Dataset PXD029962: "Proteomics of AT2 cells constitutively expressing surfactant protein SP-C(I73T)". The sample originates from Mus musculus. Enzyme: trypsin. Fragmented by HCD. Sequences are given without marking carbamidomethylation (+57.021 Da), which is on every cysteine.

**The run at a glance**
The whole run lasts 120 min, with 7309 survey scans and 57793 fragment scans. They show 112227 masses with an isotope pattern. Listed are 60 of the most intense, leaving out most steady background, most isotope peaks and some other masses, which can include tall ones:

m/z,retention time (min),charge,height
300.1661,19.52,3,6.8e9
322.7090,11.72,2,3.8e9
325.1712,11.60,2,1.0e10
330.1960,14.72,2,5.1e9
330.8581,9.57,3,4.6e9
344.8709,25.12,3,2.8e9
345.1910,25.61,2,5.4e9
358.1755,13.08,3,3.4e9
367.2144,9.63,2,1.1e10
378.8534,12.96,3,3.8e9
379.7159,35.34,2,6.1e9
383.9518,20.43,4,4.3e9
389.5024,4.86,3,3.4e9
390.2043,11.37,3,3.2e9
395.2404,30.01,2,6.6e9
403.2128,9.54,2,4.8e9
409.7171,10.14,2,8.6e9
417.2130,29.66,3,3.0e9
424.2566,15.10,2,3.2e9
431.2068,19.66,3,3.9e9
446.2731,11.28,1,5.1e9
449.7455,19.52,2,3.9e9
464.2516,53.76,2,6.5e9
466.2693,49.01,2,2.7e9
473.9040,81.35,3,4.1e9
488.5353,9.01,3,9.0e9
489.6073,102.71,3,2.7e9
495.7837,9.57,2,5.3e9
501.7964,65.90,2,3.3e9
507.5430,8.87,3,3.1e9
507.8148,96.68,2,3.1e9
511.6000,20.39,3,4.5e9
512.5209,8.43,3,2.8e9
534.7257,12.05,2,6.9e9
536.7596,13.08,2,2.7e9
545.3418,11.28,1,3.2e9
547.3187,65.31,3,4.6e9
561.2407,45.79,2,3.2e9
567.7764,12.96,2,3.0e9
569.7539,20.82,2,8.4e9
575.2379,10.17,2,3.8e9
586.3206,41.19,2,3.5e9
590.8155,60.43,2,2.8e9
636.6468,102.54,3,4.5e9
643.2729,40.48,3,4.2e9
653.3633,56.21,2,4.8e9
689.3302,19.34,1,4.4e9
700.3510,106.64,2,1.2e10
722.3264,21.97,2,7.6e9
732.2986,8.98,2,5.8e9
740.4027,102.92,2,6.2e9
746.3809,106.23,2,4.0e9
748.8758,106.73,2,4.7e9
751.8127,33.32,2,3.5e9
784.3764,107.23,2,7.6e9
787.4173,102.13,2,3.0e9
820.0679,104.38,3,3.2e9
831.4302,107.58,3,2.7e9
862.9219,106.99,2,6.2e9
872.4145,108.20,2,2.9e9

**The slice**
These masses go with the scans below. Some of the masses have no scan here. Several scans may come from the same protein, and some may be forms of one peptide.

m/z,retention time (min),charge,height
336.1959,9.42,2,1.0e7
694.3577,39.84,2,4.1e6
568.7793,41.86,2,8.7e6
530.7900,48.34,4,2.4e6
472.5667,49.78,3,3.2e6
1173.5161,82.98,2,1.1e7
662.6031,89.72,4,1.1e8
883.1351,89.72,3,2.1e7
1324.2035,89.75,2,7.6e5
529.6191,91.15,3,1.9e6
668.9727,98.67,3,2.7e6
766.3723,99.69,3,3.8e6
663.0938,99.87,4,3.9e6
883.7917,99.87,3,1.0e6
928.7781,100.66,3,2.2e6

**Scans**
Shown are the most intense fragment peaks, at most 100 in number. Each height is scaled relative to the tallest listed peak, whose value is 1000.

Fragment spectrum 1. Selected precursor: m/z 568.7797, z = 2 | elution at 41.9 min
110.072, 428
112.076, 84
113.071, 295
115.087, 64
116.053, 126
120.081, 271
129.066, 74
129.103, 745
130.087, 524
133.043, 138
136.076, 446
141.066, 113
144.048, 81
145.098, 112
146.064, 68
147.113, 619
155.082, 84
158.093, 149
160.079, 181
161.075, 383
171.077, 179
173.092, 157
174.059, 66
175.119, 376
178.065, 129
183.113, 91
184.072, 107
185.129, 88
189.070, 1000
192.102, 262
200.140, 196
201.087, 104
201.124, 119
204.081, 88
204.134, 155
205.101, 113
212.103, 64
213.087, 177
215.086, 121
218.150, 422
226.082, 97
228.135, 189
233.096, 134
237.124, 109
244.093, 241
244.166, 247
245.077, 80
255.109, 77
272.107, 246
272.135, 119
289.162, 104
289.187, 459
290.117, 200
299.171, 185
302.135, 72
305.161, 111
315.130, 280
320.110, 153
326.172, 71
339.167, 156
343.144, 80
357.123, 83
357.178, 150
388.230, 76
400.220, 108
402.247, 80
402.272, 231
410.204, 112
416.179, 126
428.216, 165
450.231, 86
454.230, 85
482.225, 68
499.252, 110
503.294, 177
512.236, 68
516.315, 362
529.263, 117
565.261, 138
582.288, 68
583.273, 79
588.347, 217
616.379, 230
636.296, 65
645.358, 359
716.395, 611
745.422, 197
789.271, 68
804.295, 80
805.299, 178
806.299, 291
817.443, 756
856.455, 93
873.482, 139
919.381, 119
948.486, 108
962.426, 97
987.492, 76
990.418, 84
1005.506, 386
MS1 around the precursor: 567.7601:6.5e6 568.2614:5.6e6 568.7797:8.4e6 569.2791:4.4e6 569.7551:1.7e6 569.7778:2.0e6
Sequence: MGMTAENLAAK
Certainty: 99%
Other candidates: none found
Fragment assignments:
- 129.103: y1-H2O
- 130.087: y1-NH3
- 147.113: y1
- 161.075: a2
- 189.070: b2
- 200.140: y2-H2O
- 201.124: y2-NH3
- 218.150: y2
- 272.107: int GMT-H2O
- 289.187: y3
- 290.117: int GMT
- 299.171: int NLA
- 302.135: int TAE
- 315.130: int AEN
- 320.110: b3
- 339.167: int ENL-H2O
- 357.178: int ENL
- 400.220: y8-H2O 2+
- 402.272: y4
- 416.179: int TAEN
- 428.216: int AENL
- 516.315: y5
- 645.358: y6
- 716.395: y7
- 817.443: y8
- 948.486: y9
- 987.492: y10-H2O
- 1005.506: y10

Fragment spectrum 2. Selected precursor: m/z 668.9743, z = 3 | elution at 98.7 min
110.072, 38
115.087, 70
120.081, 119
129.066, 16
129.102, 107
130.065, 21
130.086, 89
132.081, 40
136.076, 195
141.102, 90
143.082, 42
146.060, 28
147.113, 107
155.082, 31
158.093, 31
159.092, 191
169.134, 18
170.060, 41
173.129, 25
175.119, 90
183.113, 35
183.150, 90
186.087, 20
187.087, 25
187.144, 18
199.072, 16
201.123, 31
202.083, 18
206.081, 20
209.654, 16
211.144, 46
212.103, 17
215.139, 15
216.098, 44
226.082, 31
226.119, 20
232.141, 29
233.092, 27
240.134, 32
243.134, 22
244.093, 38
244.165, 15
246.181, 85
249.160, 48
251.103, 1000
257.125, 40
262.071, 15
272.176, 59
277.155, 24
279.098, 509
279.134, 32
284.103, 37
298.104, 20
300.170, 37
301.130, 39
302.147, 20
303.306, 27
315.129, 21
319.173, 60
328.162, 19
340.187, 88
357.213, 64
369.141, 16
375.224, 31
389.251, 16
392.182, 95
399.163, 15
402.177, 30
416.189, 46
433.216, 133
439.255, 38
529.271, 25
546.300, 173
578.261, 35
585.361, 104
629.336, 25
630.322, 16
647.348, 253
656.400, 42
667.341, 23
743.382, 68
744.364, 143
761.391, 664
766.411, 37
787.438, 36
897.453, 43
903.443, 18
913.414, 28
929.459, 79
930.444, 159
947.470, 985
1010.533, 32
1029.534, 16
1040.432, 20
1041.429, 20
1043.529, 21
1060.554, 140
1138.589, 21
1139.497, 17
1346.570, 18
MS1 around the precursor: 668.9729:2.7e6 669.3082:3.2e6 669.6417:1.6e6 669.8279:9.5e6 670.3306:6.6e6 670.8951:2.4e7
Sequence: AANEAGYFNEEMAPIEVK + a sodium ion in place of a proton (+21.982 Da) (site open)
Certainty: 40%
Other candidates: none found
Fragment assignments:
- 115.087: a2
- 120.081: F immonium
- 129.102: y1-H2O
- 130.086: y1-NH3
- 136.076: Y immonium
- 143.082: b2
- 147.113: y1
- 246.181: y2
- 257.125: b3
- 357.213: y3-H2O
- 369.141: b4-NH3
- 375.224: y3
- 585.361: y5
- 656.400: y6
- 787.438: y7

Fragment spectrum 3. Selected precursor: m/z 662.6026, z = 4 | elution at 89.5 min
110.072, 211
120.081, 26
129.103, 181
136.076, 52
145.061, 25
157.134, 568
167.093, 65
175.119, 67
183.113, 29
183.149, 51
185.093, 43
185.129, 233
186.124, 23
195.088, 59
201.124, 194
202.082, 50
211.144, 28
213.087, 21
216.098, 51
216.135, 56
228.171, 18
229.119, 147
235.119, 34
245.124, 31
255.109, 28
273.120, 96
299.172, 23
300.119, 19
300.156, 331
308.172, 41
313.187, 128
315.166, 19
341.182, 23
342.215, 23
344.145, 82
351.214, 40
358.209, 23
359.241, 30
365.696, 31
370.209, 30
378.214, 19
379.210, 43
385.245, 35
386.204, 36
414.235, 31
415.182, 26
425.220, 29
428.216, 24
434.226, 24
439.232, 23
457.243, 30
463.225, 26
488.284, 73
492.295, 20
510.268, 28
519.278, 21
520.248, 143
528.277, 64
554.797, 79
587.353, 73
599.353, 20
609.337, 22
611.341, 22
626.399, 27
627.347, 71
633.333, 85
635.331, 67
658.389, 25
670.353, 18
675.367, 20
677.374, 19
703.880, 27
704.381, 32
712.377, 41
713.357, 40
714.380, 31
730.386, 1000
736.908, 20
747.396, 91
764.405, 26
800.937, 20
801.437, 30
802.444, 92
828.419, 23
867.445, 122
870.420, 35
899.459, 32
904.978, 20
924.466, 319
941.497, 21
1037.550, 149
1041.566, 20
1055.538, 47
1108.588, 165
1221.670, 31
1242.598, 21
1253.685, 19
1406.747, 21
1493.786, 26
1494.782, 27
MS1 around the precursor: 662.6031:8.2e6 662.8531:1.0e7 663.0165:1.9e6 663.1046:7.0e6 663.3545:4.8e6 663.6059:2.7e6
Sequence: ALDLDPSKTNVSGGAIALGHPLGGSGSR
Certainty: 99%
Other candidates: none found
Fragment assignments:
- 110.072: H immonium
- 145.061: int SG
- 157.134: a2
- 167.093: int GH-CO
- 175.119: y1
- 183.149: int PL-CO
- 185.093: int PS
- 185.129: b2
- 195.088: int GH
- 201.124: int LD-CO
- 202.082: int SGG
- 211.144: int PL
- 213.087: int DP
- 216.098: int TN
- 216.135: int SK
- 229.119: int LD
- 235.119: int HP
- 245.124: y2-NH3
- 273.120: int SGGA
- 299.172: int GGAI
- 300.119: int DPS
- 300.156: b3
- 308.172: int LGH
- 313.187: int PSK
- 315.166: int TNV
- 344.145: int DLD
- 365.696: y8 2+
- 379.210: int ALGH
- 414.235: int PSKT
- 425.220: y9-H2O 2+
- 428.216: int DPSK
- 434.226: y9 2+
- 463.225: y5
- 519.278: y11 2+
- 520.248: y6
- 528.277: b10 2+
- 554.797: y12 2+
- 611.341: y13 2+
- 627.347: int PSKTNV
- 633.333: y7
- 675.367: y15 2+
- 703.880: y16 2+
- 704.381: y16 2+ isotope
- 712.377: y8-H2O
- 713.357: y8-NH3
- 730.386: y8
- 747.396: y17 2+
- 867.445: y9
- 924.466: y10
- 941.497: b9
- 1037.550: y11
- 1055.538: b10
- 1108.588: y12
- 1221.670: y13
- 1406.747: y16
- 1493.786: y17
- 1494.782: y17 isotope

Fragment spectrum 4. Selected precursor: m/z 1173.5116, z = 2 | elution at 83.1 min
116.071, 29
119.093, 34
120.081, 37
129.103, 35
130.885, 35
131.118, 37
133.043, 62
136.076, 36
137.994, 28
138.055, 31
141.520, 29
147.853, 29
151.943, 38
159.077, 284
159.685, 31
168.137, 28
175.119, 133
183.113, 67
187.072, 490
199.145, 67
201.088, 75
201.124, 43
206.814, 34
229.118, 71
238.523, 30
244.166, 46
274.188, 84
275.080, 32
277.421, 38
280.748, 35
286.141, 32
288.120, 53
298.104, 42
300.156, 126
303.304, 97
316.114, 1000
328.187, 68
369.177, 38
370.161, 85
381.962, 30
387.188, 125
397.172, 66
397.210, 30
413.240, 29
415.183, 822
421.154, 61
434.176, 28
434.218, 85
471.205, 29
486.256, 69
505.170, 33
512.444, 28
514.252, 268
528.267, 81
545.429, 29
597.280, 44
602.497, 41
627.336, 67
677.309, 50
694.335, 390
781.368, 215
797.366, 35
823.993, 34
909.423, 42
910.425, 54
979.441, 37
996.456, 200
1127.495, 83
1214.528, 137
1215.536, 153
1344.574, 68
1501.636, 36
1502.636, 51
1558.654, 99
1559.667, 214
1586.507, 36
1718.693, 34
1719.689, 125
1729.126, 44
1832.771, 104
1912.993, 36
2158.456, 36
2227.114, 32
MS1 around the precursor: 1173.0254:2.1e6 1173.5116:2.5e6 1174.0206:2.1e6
Sequence: unassigned

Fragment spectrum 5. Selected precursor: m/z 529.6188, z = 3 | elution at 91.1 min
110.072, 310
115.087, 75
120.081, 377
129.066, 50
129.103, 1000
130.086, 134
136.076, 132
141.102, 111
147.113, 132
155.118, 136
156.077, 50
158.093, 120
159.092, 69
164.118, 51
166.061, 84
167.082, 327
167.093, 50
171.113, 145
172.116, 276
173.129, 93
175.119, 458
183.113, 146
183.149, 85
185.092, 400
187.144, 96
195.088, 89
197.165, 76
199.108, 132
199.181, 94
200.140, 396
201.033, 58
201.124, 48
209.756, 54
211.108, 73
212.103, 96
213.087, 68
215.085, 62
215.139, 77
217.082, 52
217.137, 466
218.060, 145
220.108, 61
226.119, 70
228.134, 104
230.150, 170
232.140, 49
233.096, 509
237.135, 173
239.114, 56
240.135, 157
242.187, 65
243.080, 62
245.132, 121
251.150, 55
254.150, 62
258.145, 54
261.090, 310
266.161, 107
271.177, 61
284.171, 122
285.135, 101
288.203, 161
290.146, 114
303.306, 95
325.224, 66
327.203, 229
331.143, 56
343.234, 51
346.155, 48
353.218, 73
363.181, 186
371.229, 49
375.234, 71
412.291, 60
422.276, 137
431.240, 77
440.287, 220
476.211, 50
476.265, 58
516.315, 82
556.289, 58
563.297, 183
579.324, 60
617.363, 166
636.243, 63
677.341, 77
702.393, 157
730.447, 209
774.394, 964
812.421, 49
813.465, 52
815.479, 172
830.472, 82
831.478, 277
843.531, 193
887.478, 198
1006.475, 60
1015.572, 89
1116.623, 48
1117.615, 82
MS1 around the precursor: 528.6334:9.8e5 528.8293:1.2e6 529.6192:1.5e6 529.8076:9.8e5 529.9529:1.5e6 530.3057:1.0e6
Sequence: EMIPTKLPNSLMGR
Certainty: 99%
Other candidates: none found
Fragment assignments:
- 158.093: y1-NH3
- 175.119: y1
- 232.140: y2
- 233.096: a2
- 243.080: b2-H2O
- 261.090: b2
- 325.224: int TKL-H2O
- 327.203: int PTK
- 343.234: int TKL
- 346.155: y3-NH3
- 363.181: y3
- 440.287: int IPTK
- 476.265: y4
- 556.289: b10 2+
- 563.297: y5
- 677.341: y6
- 774.394: y7
- 887.478: y8
- 1015.572: y9
- 1116.623: y10

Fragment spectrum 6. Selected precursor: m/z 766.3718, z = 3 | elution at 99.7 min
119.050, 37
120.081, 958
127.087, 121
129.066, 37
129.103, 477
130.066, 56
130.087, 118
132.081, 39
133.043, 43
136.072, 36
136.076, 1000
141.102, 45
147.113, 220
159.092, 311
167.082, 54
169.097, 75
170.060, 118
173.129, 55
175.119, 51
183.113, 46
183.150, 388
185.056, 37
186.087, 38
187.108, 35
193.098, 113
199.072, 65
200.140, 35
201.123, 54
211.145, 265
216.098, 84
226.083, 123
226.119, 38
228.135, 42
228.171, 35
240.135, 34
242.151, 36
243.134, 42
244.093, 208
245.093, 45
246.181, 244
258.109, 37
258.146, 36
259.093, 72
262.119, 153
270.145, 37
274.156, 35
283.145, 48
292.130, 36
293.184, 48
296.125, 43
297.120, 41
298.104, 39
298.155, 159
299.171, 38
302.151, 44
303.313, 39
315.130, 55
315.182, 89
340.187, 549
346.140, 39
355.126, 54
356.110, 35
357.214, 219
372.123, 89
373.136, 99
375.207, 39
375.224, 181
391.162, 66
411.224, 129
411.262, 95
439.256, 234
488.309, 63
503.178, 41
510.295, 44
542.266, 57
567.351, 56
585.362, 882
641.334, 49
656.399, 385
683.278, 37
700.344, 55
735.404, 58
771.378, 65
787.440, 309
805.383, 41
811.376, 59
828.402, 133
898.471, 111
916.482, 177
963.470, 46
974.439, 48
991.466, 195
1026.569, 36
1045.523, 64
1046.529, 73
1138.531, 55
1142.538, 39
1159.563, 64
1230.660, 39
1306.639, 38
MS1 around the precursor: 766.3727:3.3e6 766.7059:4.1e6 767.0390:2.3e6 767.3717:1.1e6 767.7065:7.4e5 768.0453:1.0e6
Sequence: WKAANEAGYFNEEMAPIEVK
Certainty: 99%
Other candidates: none found
Fragment assignments:
- 120.081: F immonium
- 129.066: int AG
- 129.103: y1-H2O
- 130.087: y1-NH3
- 136.076: Y immonium
- 141.102: int AP-CO
- 147.113: y1
- 159.092: W immonium
- 169.097: int AP
- 183.150: int PI-CO
- 186.087: int AN
- 200.140: int KA
- 211.145: int PI
- 216.098: int NE-CO
- 226.083: int NE-H2O
- 228.171: y2-H2O
- 243.134: int IE
- 244.093: int NE
- 246.181: y2
- 258.109: int EAG
- 259.093: int EE
- 262.119: int FN
- 292.130: int AGY
- 293.184: y5 2+
- 297.120: int ANE-H2O
- 298.155: b2-NH3
- 315.130: int ANE
- 315.182: b2
- 340.187: int PIE
- 355.126: int NEE-H2O
- 357.214: y3-H2O
- 373.136: int NEE
- 375.224: y3
- 391.162: int FNE
- 411.224: int APIE
- 439.256: int PIEV
- 488.309: y4
- 567.351: y5-H2O
- 585.362: y5
- 656.399: y6
- 700.344: b6
- 771.378: b7
- 787.440: y7
- 811.376: b8-NH3
- 828.402: b8
- 898.471: y8-H2O
- 916.482: y8
- 963.470: a9
- 974.439: b9-NH3
- 991.466: b9
- 1045.523: y9
- 1046.529: y9 isotope
- 1138.531: b10
- 1142.538: y10-NH3
- 1159.563: y10
- 1306.639: y11

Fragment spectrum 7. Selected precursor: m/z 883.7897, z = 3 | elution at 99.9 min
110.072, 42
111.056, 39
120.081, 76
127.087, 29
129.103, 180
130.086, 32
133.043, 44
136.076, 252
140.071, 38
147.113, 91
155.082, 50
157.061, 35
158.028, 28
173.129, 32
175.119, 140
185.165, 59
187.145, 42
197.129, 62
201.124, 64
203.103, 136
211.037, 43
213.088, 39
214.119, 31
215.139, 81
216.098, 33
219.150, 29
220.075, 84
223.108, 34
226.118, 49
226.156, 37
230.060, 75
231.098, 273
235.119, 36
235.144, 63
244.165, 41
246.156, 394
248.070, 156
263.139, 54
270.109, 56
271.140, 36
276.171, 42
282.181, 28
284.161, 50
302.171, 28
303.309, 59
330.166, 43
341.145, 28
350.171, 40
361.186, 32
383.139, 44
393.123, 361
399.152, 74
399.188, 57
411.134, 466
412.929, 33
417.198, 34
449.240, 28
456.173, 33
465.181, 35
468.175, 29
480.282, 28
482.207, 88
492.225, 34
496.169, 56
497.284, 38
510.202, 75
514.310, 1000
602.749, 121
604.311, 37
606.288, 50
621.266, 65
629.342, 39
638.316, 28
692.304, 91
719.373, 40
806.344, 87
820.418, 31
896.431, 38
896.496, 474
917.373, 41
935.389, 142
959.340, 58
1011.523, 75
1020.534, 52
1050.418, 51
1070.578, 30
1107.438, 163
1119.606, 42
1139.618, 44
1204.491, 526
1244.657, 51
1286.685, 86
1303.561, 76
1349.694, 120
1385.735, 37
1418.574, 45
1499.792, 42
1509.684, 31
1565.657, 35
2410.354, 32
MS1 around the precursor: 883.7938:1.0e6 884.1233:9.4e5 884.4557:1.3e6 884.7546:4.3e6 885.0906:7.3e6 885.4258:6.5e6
Sequence: CSYVVTNGLGVNVFKDPVADPNKR
Certainty: 99%
Other candidates: none found
Fragment assignments:
- 120.081: F immonium
- 133.043: a1
- 136.076: Y immonium
- 173.129: int VT-CO
- 175.119: y1
- 197.129: int PV
- 201.124: int VT
- 213.088: int DP
- 214.119: int VN
- 216.098: int TN
- 220.075: a2
- 230.060: b2-H2O
- 235.144: int YV-CO
- 248.070: b2
- 263.139: int YV
- 271.140: int GVN
- 276.171: int FK
- 350.171: int SYV
- 383.139: a3
- 393.123: b3-H2O
- 411.134: b3
- 449.240: int SYVV
- 482.207: a4
- 497.284: y4-NH3
- 510.202: b4
- 514.310: y4
- 629.342: y5
- 692.304: b6-H2O
- 806.344: b7-H2O
- 896.496: y8
- 1011.523: y9
- 1070.578: y20 2+
- 1139.618: y10
- 1286.685: y11
- 1499.792: y13
Further peaks fit a co-eluting peptide: TEVSLTLTNKFDVPGDENAEMDAR (3+, m/z 884.75): b2 231.098, y2 246.156, b3 330.166, y3 361.186, b4 417.198, y4 492.225, y5 621.266, y8 935.389, y9 1050.418, y10 1107.438, y11 1204.491, y12 1303.561, b12 1349.694, y14 1565.657

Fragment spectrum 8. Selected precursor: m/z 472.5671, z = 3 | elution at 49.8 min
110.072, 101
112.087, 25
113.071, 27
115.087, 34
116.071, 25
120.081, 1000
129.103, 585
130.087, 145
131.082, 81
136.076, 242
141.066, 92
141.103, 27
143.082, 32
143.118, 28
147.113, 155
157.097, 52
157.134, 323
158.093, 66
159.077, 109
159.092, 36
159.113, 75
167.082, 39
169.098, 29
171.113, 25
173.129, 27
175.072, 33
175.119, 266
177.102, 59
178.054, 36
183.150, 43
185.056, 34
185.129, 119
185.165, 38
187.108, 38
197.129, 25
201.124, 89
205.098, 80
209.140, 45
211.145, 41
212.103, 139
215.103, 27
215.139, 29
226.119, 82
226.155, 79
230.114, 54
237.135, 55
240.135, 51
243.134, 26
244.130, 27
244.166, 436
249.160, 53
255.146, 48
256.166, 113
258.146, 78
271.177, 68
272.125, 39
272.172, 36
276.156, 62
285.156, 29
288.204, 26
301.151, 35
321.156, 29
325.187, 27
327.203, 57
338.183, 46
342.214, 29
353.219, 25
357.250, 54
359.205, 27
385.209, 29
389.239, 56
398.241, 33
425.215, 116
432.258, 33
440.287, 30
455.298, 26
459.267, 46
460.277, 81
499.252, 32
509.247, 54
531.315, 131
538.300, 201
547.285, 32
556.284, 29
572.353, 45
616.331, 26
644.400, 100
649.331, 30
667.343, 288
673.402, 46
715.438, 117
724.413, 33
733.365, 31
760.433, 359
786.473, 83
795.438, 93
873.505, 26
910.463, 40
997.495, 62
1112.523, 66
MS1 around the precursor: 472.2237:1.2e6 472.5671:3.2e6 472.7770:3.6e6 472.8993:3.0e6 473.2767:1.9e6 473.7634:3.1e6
Sequence: FGVDSDKELSYR
Certainty: 99%
Other candidates: none found
Fragment assignments:
- 112.087: R-NH3 immonium
- 120.081: F immonium
- 136.076: Y immonium
- 158.093: y1-NH3
- 175.119: y1
- 177.102: a2
- 205.098: b2
- 272.125: int GVD
- 321.156: y2-NH3
- 338.183: y2
- 425.215: y3
- 499.252: y8 2+
- 538.300: y4
- 649.331: y5-H2O
- 667.343: y5
- 795.438: y6
- 910.463: y7
- 997.495: y8
- 1112.523: y9

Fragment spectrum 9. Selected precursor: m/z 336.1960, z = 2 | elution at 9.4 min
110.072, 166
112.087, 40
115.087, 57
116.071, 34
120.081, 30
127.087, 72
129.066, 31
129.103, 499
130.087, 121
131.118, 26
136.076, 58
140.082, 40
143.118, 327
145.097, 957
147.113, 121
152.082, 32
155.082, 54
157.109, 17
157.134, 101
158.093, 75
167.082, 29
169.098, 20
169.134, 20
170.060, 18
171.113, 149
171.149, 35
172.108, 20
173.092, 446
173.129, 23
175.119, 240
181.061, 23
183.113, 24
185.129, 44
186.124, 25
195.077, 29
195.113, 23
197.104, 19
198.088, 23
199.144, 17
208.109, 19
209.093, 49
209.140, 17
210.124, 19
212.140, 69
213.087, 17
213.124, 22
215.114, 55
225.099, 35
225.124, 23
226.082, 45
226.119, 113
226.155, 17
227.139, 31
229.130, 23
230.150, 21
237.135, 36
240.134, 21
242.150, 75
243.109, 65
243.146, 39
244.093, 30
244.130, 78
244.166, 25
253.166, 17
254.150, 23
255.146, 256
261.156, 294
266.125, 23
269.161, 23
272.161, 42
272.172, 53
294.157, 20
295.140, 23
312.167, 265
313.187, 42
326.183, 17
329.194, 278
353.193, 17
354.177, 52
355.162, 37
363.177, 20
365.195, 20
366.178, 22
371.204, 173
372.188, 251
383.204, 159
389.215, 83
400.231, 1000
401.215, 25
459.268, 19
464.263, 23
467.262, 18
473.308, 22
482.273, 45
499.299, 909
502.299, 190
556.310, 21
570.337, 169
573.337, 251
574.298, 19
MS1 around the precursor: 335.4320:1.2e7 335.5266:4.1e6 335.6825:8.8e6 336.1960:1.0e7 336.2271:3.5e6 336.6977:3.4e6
Sequence: TAVAGPR
Certainty: 99%
Other candidates: none found
Fragment assignments:
- 112.087: R-NH3 immonium
- 129.066: int AG
- 143.118: int AV-CO
- 145.097: a2
- 155.082: b2-H2O
- 157.109: y1-H2O
- 158.093: y1-NH3
- 171.113: int AV
- 173.092: b2
- 175.119: y1
- 226.119: int AGP
- 242.150: int AVA
- 244.166: a3
- 254.150: b3-H2O
- 255.146: y2-NH3
- 272.161: b3
- 272.172: y2
- 312.167: y3-NH3
- 329.194: y3
- 383.204: y4-NH3
- 400.231: y4
- 482.273: y5-NH3
- 499.299: y5
- 570.337: y6

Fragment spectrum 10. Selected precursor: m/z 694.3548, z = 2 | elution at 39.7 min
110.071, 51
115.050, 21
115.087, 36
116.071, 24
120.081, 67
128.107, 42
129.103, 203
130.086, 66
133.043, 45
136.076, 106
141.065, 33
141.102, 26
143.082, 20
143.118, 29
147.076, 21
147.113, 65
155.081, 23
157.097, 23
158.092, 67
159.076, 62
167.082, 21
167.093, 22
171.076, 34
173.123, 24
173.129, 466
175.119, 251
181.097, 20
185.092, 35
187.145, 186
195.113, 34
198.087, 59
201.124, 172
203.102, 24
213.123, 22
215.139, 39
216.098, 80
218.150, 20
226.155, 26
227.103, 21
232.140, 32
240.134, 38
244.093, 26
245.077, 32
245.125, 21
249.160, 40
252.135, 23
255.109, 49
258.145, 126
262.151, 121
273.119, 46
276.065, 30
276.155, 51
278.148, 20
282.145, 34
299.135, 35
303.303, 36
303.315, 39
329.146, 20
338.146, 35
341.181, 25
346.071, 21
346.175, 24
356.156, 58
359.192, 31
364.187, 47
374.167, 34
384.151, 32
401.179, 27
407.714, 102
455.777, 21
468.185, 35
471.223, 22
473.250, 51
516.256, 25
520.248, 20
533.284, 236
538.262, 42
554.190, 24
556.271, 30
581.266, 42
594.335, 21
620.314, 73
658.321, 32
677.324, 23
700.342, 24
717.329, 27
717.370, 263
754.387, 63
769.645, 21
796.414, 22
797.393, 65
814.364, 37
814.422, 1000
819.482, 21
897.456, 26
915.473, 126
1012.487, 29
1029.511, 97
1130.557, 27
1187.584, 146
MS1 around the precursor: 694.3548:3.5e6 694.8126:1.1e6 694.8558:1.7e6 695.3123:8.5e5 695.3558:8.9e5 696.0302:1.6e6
Sequence: TVGTNTPPSPGFGR
Certainty: 99%
Other candidates: none found
Fragment assignments:
- 120.081: F immonium
- 129.103: int VG-CO
- 141.065: int GT-H2O
- 155.081: int PG
- 157.097: int VG
- 158.092: y1-NH3
- 159.076: int GT
- 167.082: int PS-H2O
- 173.129: a2
- 175.119: y1
- 185.092: int PS
- 195.113: int PP
- 198.087: int TN-H2O
- 201.124: b2
- 216.098: int TN
- 232.140: y2
- 240.134: b3-H2O
- 255.109: int GTN-H2O
- 258.145: b3
- 273.119: int GTN
- 282.145: int PPS
- 341.181: b4-H2O
- 359.192: b4
- 374.167: int GTNT
- 407.714: y8 2+
- 516.256: y5-NH3
- 533.284: y5
- 556.271: b6-H2O
- 620.314: y6
- 700.342: y7-NH3
- 717.370: y7
- 796.414: y8-H2O
- 797.393: y8-NH3
- 814.422: y8
- 897.456: y9-H2O
- 915.473: y9
- 1012.487: y10-NH3
- 1029.511: y10
- 1130.557: y11
- 1187.584: y12

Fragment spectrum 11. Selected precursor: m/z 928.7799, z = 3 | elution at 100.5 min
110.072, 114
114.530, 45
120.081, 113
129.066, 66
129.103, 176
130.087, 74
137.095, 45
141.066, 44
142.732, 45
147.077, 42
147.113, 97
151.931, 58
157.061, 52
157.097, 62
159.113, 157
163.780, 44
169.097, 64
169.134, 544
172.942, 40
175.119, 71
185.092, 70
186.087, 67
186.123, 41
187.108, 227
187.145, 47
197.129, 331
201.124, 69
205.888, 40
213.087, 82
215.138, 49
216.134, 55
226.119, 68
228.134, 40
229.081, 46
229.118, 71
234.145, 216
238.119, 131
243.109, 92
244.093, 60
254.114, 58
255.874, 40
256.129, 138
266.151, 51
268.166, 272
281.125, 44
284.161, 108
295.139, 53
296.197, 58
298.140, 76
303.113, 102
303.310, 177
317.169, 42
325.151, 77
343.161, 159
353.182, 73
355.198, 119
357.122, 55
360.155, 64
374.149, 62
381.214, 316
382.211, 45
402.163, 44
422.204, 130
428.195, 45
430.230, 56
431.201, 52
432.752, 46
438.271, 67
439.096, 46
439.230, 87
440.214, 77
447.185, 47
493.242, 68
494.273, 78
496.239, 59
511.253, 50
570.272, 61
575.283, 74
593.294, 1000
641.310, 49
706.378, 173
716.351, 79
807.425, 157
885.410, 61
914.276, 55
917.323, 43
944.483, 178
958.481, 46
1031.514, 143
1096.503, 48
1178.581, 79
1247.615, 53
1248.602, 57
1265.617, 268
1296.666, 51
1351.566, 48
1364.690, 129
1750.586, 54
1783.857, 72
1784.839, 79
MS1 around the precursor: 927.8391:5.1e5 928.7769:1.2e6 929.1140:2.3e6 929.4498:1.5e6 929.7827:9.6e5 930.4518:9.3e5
Sequence: VSSSPVANGMASGSSTVSFSHTLPDFSK
Certainty: 99%
Other candidates: none found
Fragment assignments:
- 110.072: H immonium
- 120.081: F immonium
- 129.103: y1-H2O
- 130.087: y1-NH3
- 147.113: y1
- 157.097: int SP-CO
- 159.113: a2
- 169.097: b2-H2O
- 169.134: int PV-CO
- 185.092: int SP
- 186.087: int AN
- 187.108: b2
- 187.145: int TL-CO
- 197.129: int PV
- 201.124: int TV
- 213.087: int PD
- 215.138: int TL
- 216.134: y2-H2O
- 234.145: y2
- 243.109: int ANG
- 256.129: b3-H2O
- 266.151: int SPV-H2O
- 268.166: int PVA
- 284.161: int SPV
- 303.113: int NGM
- 343.161: b4-H2O
- 355.198: int SPVA
- 360.155: int PDF
- 374.149: int ANGM
- 381.214: y3
- 382.211: int PVAN
- 439.230: int SHTL
- 440.214: b5-H2O
- 447.185: int PDFS
- 496.239: y4
- 570.272: int PVANGM
- 575.283: y5-H2O
- 593.294: y5
- 706.378: y6
- 807.425: y7
- 944.483: y8
- 1031.514: y9
- 1178.581: y10
- 1247.615: y11-H2O
- 1248.602: y11-NH3
- 1265.617: y11
- 1364.690: y12
- 1783.857: y17

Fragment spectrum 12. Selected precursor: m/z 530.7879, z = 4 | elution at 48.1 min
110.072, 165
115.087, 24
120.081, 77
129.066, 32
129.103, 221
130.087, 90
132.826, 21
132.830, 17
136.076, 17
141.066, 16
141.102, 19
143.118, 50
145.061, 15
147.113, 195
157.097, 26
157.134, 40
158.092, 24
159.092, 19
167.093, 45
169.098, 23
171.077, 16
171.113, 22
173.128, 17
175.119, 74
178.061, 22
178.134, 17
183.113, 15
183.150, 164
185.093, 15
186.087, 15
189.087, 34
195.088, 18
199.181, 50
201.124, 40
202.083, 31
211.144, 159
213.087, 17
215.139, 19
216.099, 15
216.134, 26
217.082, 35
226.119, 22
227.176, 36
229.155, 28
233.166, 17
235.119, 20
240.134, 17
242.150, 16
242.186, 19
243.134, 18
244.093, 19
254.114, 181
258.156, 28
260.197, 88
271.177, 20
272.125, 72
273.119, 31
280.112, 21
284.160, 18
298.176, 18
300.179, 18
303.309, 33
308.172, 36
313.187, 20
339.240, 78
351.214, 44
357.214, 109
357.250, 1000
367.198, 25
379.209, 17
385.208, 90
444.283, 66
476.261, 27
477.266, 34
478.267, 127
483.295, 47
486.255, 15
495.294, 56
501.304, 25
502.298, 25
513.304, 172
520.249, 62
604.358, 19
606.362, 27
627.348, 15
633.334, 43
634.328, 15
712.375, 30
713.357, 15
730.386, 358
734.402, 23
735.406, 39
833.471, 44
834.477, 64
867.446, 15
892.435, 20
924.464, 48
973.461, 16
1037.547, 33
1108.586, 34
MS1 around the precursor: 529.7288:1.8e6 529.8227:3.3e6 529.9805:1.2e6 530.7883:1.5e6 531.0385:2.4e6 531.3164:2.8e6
Relative to scan 3, this peptide measures about 527.26 Da lighter. Recurring here: that scan's y1, y6, y7, y8, y9, y10, y11 and y12.
Sequence: PSKTNVSGGAIALGHPLGGSGSR
Certainty: 95%
Other candidates: none found
Fragment assignments:
- 110.072: H immonium
- 157.097: b3 2+
- 158.092: y1-NH3
- 175.119: y1
- 185.093: b2
- 313.187: b3
- 520.249: y6
- 627.348: b6
- 633.334: y7
- 712.375: y8-H2O
- 713.357: y8-NH3
- 730.386: y8
- 867.446: y9
- 924.464: y10
- 1037.547: y11
- 1108.586: y12

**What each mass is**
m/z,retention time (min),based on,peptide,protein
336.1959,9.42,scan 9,TAVAGPR,Tns1
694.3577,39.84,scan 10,TVGTNTPPSPGFGR,Tns1
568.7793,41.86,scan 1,MGMTAENLAAK,Acaa2
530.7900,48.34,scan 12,PSKTNVSGGAIALGHPLGGSGSR,Acaa2
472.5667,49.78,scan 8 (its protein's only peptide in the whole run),FGVDSDKELSYR,Ccnt1 (rests on one peptide)
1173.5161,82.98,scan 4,unknown,-
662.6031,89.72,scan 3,ALDLDPSKTNVSGGAIALGHPLGGSGSR,Acaa2
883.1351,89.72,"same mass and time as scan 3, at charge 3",ALDLDPSKTNVSGGAIALGHPLGGSGSR,Acaa2
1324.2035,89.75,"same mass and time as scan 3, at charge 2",ALDLDPSKTNVSGGAIALGHPLGGSGSR,Acaa2
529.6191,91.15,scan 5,EMIPTKLPNSLMGR,Ilvbl
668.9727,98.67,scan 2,"AANEAGYFNEEMAPIEVK and a sodium ion in place of a proton (+21.982 Da), position not fixed by the fragments (only a guess)","Acaa2, if the peptide is right"
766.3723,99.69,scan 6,WKAANEAGYFNEEMAPIEVK,Acaa2
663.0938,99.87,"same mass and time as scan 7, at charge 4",CSYVVTNGLGVNVFKDPVADPNKR,Nampt
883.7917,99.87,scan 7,CSYVVTNGLGVNVFKDPVADPNKR,Nampt
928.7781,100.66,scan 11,VSSSPVANGMASGSSTVSFSHTLPDFSK,Tns1

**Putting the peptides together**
- Scans 1, 3, 6 and 12: 4 peptides of 3-ketoacyl-CoA thiolase, mitochondrial (Acaa2, Q8BWT1). These scans cover residues 161-171, 190-209 and 333-360 of its 397 residues. Scan 2 may belong here too.
- Scans 9, 10 and 11: 3 peptides of Tensin-1 (Tns1, E9Q0S6). These scans cover residues 1187-1193, 1338-1351 and 1565-1592 of its 1888 residues.